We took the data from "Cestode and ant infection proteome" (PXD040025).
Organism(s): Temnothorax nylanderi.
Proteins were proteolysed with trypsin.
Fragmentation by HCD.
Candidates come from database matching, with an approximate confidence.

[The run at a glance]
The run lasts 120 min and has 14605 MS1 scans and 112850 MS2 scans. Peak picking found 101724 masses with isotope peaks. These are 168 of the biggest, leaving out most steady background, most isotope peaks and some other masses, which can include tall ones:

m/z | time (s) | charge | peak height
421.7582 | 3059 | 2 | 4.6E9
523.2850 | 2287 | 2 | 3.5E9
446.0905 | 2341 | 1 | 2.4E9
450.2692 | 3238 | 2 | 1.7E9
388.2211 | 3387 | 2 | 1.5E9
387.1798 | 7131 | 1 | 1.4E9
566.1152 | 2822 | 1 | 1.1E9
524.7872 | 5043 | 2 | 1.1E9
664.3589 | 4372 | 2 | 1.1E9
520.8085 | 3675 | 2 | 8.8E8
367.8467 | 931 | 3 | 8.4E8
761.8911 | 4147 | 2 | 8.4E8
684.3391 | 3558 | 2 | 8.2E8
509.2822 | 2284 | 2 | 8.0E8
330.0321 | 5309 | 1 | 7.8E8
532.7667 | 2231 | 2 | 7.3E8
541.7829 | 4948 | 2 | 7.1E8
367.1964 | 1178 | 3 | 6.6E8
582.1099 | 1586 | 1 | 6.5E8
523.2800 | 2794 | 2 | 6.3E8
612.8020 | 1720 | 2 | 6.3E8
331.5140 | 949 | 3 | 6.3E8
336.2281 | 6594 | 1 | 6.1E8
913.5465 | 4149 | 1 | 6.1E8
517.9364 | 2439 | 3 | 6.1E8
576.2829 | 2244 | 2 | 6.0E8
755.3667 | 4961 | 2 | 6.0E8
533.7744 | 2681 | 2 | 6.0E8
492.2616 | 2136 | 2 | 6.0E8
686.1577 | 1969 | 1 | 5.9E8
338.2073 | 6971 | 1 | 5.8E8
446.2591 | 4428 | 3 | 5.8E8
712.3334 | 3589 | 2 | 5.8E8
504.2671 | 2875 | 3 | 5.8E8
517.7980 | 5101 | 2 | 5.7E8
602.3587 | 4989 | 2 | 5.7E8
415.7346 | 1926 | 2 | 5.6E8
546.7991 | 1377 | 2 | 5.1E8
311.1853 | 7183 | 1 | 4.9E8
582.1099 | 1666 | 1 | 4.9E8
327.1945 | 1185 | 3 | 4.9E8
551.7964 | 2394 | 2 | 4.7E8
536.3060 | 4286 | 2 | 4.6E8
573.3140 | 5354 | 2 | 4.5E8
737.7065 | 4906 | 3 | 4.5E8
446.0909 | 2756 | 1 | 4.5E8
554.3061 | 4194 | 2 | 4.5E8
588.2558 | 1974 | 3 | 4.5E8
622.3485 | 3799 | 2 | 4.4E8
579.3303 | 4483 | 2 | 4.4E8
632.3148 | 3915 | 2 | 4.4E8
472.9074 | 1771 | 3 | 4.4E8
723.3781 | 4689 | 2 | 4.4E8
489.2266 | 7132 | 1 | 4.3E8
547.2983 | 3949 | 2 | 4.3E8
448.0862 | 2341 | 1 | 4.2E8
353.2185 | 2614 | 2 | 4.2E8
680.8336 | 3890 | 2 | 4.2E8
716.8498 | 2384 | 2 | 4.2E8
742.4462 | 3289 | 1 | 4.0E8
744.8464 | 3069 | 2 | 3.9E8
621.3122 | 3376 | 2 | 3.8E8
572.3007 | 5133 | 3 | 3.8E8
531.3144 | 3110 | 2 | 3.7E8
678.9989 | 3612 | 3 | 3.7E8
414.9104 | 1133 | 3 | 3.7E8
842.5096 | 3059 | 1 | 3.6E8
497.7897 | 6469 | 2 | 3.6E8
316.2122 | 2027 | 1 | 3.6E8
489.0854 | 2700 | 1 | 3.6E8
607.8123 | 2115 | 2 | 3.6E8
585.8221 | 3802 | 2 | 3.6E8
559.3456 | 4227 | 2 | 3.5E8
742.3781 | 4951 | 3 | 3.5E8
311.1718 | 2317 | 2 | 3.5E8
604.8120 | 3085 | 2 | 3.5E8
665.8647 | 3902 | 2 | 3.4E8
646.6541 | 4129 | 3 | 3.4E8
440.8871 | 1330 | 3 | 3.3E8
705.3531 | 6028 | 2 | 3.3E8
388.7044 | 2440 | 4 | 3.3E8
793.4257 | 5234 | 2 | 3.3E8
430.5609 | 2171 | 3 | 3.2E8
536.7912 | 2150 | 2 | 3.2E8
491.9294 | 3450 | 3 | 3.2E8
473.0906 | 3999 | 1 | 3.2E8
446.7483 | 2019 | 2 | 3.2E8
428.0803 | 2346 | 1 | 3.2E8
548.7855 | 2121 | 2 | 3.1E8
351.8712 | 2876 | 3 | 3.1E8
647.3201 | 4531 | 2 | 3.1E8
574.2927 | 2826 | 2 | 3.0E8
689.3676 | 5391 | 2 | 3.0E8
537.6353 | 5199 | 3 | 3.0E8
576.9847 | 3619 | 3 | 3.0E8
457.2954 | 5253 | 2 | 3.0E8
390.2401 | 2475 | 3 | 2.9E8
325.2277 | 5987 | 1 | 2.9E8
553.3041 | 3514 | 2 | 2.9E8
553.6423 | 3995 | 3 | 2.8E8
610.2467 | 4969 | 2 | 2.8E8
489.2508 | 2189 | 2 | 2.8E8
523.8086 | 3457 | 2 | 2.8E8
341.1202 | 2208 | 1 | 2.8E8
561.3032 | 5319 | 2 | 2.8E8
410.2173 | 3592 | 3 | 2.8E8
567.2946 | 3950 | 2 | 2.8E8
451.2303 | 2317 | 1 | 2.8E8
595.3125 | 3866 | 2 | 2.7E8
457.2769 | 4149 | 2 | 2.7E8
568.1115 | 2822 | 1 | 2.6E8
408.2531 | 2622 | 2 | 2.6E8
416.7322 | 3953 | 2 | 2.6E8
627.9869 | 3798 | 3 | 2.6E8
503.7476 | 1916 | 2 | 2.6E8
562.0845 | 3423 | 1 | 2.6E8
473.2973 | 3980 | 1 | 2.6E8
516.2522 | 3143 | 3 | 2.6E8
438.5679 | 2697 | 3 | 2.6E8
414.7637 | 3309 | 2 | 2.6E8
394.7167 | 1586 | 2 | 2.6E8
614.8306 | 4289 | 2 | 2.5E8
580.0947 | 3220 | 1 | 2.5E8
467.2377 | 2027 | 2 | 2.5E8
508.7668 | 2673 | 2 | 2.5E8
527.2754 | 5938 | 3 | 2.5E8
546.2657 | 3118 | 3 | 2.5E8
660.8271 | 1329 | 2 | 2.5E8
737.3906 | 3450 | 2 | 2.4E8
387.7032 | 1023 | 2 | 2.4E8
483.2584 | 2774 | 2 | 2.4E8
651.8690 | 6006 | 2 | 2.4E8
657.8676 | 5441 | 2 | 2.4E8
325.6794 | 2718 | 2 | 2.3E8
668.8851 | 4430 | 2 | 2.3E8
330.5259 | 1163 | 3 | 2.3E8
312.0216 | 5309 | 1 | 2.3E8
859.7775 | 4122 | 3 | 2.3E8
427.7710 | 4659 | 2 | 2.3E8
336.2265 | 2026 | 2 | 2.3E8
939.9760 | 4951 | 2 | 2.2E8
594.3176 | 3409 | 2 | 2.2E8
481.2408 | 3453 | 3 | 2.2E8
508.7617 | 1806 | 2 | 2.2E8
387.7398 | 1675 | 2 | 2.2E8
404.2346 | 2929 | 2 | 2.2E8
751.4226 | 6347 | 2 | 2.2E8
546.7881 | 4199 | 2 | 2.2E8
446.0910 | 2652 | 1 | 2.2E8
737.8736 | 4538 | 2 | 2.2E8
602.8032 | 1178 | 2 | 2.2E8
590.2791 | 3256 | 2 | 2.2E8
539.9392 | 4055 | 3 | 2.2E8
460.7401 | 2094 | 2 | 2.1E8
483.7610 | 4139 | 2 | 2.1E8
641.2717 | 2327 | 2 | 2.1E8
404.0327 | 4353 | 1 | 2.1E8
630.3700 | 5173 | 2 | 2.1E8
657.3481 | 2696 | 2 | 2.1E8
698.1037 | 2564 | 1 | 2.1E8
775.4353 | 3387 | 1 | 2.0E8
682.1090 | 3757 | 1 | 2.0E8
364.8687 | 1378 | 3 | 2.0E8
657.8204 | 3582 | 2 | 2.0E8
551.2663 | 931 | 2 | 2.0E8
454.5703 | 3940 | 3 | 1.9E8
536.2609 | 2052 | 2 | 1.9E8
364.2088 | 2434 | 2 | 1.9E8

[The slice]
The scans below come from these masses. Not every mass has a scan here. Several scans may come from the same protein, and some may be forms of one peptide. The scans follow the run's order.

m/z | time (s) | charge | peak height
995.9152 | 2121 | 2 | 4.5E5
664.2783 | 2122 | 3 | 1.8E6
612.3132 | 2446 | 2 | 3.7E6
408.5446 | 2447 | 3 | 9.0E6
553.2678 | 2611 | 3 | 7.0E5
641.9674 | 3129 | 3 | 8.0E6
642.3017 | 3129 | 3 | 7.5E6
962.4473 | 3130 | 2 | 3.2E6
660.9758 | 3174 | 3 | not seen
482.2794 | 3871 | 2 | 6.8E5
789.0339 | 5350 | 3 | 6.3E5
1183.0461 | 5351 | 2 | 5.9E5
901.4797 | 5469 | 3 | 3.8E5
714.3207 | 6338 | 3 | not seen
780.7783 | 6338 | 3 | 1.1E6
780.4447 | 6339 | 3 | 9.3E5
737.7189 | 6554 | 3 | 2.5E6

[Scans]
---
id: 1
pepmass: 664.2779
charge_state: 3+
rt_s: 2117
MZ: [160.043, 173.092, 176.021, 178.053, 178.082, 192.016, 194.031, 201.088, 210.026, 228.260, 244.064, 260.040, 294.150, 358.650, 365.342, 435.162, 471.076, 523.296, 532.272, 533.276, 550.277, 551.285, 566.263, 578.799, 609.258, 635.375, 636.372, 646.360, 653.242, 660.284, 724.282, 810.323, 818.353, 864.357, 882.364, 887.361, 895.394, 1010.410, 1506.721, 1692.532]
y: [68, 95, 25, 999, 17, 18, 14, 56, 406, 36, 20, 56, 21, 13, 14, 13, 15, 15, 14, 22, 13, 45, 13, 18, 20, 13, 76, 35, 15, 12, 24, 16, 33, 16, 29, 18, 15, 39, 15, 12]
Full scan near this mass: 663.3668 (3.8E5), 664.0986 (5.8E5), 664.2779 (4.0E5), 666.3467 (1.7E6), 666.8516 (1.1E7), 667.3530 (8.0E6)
Candidate: AEEEGHLEDVGTDDEAM[+15.9949]K
Probability: 90%
Interpreted peaks: a(2) (173.09), b(2) (201.09), b(9) (1010.41), y(8)-64 (818.35), y(8) (882.36), y(6) (724.28), y(2) (294.15), y(5) (609.26), y(16)-17^2 (887.36), y(8)-18 (864.36), b(8) (895.39), y(6)-64 (660.28)

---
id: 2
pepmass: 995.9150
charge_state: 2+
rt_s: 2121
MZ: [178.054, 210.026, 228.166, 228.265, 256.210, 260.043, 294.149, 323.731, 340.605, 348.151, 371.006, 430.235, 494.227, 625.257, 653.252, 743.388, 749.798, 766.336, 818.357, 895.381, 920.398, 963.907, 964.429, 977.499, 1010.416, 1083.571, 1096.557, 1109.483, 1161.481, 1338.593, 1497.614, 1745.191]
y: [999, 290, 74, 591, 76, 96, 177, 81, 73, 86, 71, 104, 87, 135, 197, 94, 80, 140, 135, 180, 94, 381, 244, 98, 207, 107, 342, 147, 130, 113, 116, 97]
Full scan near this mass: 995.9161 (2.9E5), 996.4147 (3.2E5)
Same neutral mass as scan 1, in a different charge state and at about the same time. Shared peaks include that scan's b(8), b(9) and y(2).
Candidate: AEEEGHLEDVGTDDEAM[+15.9949]K
Probability: 90%
Interpreted peaks: b(9) (1010.42), b(6) (653.25), b(8) (895.38), y(2) (294.15), b(10) (1109.48), b(7) (766.34), a(6) (625.26), y(8)-64 (818.36), b(14) (1497.61), y(12) (1338.59), y(4) (494.23)

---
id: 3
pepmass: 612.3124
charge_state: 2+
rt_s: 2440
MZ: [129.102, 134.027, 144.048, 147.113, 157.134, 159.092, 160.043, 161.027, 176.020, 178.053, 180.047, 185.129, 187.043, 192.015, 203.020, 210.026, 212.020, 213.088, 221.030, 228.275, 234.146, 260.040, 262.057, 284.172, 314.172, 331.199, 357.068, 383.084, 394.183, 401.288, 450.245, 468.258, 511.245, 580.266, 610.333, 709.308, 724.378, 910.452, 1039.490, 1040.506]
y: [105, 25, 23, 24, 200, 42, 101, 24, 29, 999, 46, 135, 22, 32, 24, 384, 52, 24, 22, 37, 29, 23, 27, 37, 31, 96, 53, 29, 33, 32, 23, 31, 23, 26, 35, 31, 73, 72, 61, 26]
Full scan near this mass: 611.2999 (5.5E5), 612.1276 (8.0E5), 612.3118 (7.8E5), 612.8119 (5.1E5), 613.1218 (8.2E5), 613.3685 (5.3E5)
Candidate: ALEWNAAHPSK
Probability: 99%
Interpreted peaks: a(2) (157.13), b(2) (185.13), y(1)-18 (129.10), y(3) (331.20), y(7) (724.38), y(8) (910.45), y(9) (1039.49), imm W (159.09), y(6) (610.33), internal NAAH (394.18), y(4) (468.26), b(3) (314.17), y(2) (234.15), y(1) (147.11), y(4)-18 (450.25), y(9)-18^2 (511.25)

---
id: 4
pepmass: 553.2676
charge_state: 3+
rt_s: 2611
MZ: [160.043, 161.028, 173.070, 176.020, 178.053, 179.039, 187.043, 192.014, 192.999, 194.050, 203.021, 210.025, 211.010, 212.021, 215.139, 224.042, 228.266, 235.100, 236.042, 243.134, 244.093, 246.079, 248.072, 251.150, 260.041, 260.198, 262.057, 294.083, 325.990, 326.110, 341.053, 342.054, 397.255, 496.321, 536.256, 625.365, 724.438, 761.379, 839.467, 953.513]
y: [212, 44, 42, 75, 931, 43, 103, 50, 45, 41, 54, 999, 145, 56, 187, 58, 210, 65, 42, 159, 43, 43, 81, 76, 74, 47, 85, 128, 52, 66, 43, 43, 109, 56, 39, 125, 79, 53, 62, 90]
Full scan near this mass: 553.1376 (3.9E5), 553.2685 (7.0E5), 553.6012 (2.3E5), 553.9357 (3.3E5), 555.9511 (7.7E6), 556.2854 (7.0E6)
Candidate: IESC[+57.0215]SQNDVEVHLK
Probability: 99%
Interpreted peaks: a(2) (215.14), b(2) (243.13), y(5) (625.37), y(3) (397.26), y(8) (953.51), y(6) (724.44), y(7) (839.47), y(4) (496.32), y(2) (260.20)

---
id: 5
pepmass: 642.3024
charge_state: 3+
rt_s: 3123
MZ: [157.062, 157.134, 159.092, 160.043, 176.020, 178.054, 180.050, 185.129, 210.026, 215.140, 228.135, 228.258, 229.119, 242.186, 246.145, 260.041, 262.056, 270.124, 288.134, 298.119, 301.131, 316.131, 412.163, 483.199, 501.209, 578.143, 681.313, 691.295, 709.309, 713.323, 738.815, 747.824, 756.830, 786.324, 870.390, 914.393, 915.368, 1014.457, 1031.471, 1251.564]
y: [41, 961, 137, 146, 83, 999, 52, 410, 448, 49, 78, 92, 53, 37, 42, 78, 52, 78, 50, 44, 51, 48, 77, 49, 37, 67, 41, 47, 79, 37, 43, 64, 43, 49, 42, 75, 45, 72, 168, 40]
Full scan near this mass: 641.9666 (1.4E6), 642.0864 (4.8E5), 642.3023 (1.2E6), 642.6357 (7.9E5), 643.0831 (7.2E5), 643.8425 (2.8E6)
Candidate: ALEWNAAHPSKDDENQV as its M+1 isotope
Probability: 60%
Competing matches: none of these (40%)
Interpreted peaks: a(2) (157.13), b(2) (185.13), y(9) (1031.47), imm W (159.09), y(2)-18 (228.14), y(9)-17 (1014.46), y(2)-17 (229.12), y(15)^2 (870.39), y(2) (246.15), internal EWNA (501.21)

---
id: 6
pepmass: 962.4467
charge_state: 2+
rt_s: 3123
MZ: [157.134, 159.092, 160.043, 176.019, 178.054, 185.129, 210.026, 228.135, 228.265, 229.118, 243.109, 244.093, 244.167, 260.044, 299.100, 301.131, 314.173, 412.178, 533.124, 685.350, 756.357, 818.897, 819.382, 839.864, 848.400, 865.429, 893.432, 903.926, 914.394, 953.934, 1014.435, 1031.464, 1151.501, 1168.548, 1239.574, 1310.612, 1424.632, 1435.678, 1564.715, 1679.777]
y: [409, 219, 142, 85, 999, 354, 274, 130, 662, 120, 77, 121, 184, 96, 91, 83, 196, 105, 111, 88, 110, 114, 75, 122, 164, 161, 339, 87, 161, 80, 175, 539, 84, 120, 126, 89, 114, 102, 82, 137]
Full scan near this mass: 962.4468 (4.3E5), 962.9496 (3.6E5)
Compared with scan 3, the neutral mass is about 700.27 Da heavier. Shared peaks include that scan's b(2) and b(3). Shifted by that mass: that scan's y(3) to 1031.46 (y(9) here), y(4) to 1168.55 (y(10) here), y(6) to 1310.61 (y(12) here), y(7) to 1424.63 (y(13) here).
Candidate: ALEWNAAHPSKDDENQV
Probability: 99%
Interpreted peaks: y(9) (1031.46), a(2) (157.13), b(2) (185.13), b(8) (893.43), imm W (159.09), b(3) (314.17), y(9)-17 (1014.44), y(2)-18 (228.14), y(11) (1239.57), b(15)^2 (839.86), internal EN (244.09), y(2)-17 (229.12), y(10) (1168.55), y(13) (1424.63), b(7) (756.36), b(13) (1435.68), y(12) (1310.61), b(16)^2 (903.93), y(10)-17 (1151.50), internal WN (301.13), b(14) (1564.72), prec-17^2 (953.93), internal NQ (243.11)

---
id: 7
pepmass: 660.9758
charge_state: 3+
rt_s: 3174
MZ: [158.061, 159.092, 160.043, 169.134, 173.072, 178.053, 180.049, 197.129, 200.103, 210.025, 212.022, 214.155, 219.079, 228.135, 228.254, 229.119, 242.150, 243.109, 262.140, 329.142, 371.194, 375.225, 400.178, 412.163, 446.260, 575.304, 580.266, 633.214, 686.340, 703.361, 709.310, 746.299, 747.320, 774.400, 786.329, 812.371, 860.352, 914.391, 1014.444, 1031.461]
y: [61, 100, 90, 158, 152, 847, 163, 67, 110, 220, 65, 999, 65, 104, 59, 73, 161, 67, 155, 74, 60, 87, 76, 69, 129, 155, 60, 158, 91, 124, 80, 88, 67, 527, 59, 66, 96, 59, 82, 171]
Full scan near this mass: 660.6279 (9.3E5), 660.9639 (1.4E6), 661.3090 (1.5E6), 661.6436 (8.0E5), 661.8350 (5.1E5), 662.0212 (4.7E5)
Candidate: [+57.0215]-ALEWNAAHPSKDDENQV
Probability: 40%
Competing matches: none of these (60%)
Interpreted peaks: a(2) (214.16), y(9) (1031.46), b(2) (242.15), y(2)-18 (228.14), imm W (159.09), y(9)-17 (1014.44), y(2)-17 (229.12), b(3) (371.19)

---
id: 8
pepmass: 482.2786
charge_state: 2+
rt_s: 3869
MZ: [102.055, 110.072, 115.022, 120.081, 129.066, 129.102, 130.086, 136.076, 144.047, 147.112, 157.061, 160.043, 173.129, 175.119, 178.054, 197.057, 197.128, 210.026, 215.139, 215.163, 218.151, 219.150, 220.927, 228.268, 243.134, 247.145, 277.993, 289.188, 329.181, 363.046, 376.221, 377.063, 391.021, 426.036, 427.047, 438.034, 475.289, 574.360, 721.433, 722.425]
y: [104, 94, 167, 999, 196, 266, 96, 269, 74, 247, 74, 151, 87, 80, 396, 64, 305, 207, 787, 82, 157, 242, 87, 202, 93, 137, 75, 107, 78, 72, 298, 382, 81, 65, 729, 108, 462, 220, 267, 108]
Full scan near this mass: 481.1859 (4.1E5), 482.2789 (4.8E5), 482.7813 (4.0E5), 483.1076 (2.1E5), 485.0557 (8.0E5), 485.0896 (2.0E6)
Candidate: EIFVVSAAK
Probability: 99%
Interpreted peaks: imm F (120.08), a(2) (215.14), y(5) (475.29), y(4) (376.22), y(7) (721.43), y(1)-18 (129.10), y(1) (147.11), internal FV-28 (219.15), y(6) (574.36), y(2) (218.15), internal FV (247.15), y(3) (289.19), a(1) (102.06), y(1)-17 (130.09), b(2) (243.13), internal VSAA (329.18)

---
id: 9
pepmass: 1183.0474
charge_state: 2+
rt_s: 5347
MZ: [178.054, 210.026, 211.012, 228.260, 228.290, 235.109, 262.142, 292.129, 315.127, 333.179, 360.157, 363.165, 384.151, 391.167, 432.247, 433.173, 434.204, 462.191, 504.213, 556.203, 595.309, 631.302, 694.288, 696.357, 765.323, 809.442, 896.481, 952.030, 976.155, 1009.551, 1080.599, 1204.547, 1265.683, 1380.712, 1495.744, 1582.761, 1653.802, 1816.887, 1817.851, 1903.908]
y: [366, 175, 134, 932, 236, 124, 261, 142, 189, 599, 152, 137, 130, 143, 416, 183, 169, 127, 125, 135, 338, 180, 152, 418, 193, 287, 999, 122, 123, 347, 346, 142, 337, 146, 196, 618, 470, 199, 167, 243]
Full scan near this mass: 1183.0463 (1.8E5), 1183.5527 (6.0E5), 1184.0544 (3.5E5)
Candidate: AEGGFSYASDDGQAISLTYVADK
Probability: 99%
Interpreted peaks: y(8) (896.48), y(15) (1582.76), y(3) (333.18), y(16) (1653.80), y(6) (696.36), y(4) (432.25), y(9) (1009.55), y(10) (1080.60), y(5) (595.31), y(12) (1265.68), y(7) (809.44), y(2) (262.14), y(18) (1903.91), y(17) (1816.89), y(14) (1495.74), b(8)-18 (765.32), b(4) (315.13), a(5) (434.20), b(7)-18 (694.29), y(13) (1380.71), internal GFS (292.13), b(5) (462.19), internal FS (235.11)

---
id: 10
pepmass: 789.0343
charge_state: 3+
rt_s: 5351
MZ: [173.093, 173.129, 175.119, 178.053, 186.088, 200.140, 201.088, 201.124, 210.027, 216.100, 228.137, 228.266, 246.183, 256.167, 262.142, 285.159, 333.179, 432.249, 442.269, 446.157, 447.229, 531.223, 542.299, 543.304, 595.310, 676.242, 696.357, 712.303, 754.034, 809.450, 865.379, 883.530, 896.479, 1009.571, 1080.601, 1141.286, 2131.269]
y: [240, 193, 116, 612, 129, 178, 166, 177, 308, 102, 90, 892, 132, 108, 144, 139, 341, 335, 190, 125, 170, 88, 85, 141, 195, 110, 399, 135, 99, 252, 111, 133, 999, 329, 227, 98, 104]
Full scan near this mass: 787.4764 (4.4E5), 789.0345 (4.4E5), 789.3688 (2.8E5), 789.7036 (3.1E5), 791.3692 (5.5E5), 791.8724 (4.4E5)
The same neutral mass as scan 9, at another charge and at about the same time. The peaks in common include scan 9's y(3), y(4), y(5), y(6), y(7), y(8), y(9) and y(10).
Candidate: AEGGFSYASDDGQAISLTYVADK
Probability: 99%
Interpreted peaks: y(8) (896.48), y(6) (696.36), y(3) (333.18), y(4) (432.25), y(9) (1009.57), y(7) (809.45), a(2) (173.09), y(10) (1080.60), y(5) (595.31), internal IS-28 (173.13), internal IS (201.12), b(2) (201.09), y(2) (262.14), b(7) (712.30), internal GQ (186.09), b(6)-18 (531.22)

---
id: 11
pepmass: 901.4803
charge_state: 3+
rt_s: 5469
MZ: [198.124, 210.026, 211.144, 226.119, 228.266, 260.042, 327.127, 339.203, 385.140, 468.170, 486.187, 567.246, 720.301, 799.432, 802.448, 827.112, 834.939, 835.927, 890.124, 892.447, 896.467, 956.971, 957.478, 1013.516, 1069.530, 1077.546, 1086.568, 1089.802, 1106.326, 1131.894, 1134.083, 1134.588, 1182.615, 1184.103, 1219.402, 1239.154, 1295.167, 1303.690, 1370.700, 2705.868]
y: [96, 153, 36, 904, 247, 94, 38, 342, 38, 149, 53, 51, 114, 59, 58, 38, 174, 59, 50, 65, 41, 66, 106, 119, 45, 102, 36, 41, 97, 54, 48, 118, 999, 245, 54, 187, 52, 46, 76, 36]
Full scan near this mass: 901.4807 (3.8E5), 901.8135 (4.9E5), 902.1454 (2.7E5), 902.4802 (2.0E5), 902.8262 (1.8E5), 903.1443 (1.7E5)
Candidate: PQLPLQIEDAARPVGEADETALNVR
Probability: 90%
Interpreted peaks: y(22)^2 (1182.62), b(2) (226.12), b(3) (339.20), y(23)^2 (1239.15), y(16)^2 (834.94), y(19)^2 (1013.52), y(21)^2 isotope (1134.59), y(18)^2 isotope (957.48), y(20)^2 (1077.55), a(2) (198.12), y(13) (1370.70), y(18)^2 (956.97), y(17)^2 (892.45), y(7) (802.45), y(21)^2 (1134.08), internal LP (211.14)

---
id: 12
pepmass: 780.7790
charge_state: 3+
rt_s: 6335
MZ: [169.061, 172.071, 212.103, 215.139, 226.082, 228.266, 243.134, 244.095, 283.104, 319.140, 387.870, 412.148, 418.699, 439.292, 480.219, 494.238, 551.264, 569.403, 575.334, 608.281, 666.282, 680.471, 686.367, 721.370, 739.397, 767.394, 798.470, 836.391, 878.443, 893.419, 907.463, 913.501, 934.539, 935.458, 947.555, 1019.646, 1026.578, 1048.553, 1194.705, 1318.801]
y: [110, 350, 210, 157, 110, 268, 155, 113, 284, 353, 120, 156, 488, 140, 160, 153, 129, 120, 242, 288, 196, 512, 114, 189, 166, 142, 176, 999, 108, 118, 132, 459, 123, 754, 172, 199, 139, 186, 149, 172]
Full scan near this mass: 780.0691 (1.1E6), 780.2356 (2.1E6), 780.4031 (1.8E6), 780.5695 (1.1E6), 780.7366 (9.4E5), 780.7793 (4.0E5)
Candidate: NGFQPVGAHLPTTPEIPPLILK as its M+1 isotope
Probability: 60%
Competing matches: none of these (40%)
Interpreted peaks: y(6) (680.47), b(3) (319.14), b(2) (172.07), y(9) (1019.65), y(12) (1318.80)

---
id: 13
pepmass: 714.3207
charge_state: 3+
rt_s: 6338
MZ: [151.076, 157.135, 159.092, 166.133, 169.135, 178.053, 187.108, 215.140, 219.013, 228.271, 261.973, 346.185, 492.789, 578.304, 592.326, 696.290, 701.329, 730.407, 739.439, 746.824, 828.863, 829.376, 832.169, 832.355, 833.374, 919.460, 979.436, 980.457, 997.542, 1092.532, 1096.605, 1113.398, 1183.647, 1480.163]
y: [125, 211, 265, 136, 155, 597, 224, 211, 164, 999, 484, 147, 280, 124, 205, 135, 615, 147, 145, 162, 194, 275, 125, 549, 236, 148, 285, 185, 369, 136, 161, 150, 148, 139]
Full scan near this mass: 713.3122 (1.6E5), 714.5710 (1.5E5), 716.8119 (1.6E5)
Candidate: unassigned

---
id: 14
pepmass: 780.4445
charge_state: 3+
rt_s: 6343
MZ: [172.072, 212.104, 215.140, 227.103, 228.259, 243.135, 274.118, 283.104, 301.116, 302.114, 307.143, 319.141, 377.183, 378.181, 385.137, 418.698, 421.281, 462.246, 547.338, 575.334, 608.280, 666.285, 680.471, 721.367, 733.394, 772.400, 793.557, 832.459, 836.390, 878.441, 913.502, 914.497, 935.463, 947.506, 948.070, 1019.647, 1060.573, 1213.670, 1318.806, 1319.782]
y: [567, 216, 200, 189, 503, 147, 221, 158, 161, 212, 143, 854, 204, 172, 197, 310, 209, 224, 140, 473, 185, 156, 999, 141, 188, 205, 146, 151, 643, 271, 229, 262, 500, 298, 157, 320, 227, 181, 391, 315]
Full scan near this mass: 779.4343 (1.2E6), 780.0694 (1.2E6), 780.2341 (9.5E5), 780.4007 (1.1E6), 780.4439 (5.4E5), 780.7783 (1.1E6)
Candidate: NGFQPVGAHLPTTPEIPPLILK
Probability: 90%
Interpreted peaks: y(6) (680.47), b(3) (319.14), b(2) (172.07), internal PVGAHL (575.33), y(12) (1318.81), y(9) (1019.65), internal PVGAH (462.25), b(3)-17 (302.11), internal IPPL (421.28), y(7) (793.56)

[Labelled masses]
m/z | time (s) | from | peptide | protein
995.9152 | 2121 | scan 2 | AEEEGHLEDVGTDDEAM[+15.9949]K | LOW QUALITY PROTEIN: endocuticle structural glycoprotein SgAbd-4-like (A0A6J1QWC8)
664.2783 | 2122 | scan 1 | AEEEGHLEDVGTDDEAM[+15.9949]K | LOW QUALITY PROTEIN: endocuticle structural glycoprotein SgAbd-4-like (A0A6J1QWC8)
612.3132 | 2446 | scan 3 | ALEWNAAHPSK | LOW QUALITY PROTEIN: endocuticle structural glycoprotein SgAbd-4-like (A0A6J1QWC8)
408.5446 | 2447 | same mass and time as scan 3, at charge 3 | ALEWNAAHPSK | LOW QUALITY PROTEIN: endocuticle structural glycoprotein SgAbd-4-like (A0A6J1QWC8)
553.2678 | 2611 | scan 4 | IESC[+57.0215]SQNDVEVHLK | Aspartate--tRNA ligase, cytoplasmic (A0A6J1PQT6)
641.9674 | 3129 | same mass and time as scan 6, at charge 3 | ALEWNAAHPSKDDENQV | LOW QUALITY PROTEIN: endocuticle structural glycoprotein SgAbd-4-like (A0A6J1QWC8)
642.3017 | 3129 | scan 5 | ALEWNAAHPSKDDENQV as its M+1 isotope (uncertain) | LOW QUALITY PROTEIN: endocuticle structural glycoprotein SgAbd-4-like (A0A6J1QWC8), if the peptide is right
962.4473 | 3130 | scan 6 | ALEWNAAHPSKDDENQV | LOW QUALITY PROTEIN: endocuticle structural glycoprotein SgAbd-4-like (A0A6J1QWC8)
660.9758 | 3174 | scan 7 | [+57.0215]-ALEWNAAHPSKDDENQV (only a guess) | LOW QUALITY PROTEIN: endocuticle structural glycoprotein SgAbd-4-like (A0A6J1QWC8), if the peptide is right
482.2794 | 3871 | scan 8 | EIFVVSAAK | Aspartate--tRNA ligase, cytoplasmic (A0A6J1PQT6)
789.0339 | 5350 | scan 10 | AEGGFSYASDDGQAISLTYVADK | LOW QUALITY PROTEIN: endocuticle structural glycoprotein SgAbd-4-like (A0A6J1QWC8)
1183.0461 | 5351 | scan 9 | AEGGFSYASDDGQAISLTYVADK | LOW QUALITY PROTEIN: endocuticle structural glycoprotein SgAbd-4-like (A0A6J1QWC8)
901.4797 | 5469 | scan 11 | PQLPLQIEDAARPVGEADETALNVR | Aspartate--tRNA ligase, cytoplasmic (A0A6J1PQT6)
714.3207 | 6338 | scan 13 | unlabelled | -
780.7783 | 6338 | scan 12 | NGFQPVGAHLPTTPEIPPLILK as its M+1 isotope (uncertain) | LOW QUALITY PROTEIN: endocuticle structural glycoprotein SgAbd-4-like (A0A6J1QWC8), if the peptide is right
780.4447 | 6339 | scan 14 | NGFQPVGAHLPTTPEIPPLILK | LOW QUALITY PROTEIN: endocuticle structural glycoprotein SgAbd-4-like (A0A6J1QWC8)
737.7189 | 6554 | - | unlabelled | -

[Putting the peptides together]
- Scans 1, 2, 3, 6, 9, 10 and 14: 5 peptides of LOW QUALITY PROTEIN: endocuticle structural glycoprotein SgAbd-4-like (LOC112464288, A0A6J1QWC8, Temnothorax curvispinosus). These scans cover residues 101-180 of its 180 residues. Scans 5, 7 and 12 may belong here too.
- Scans 4, 8 and 11: 3 peptides of Aspartate--tRNA ligase, cytoplasmic (LOC112454791, A0A6J1PQT6, Temnothorax curvispinosus). These scans cover residues 159-206 of its 534 residues.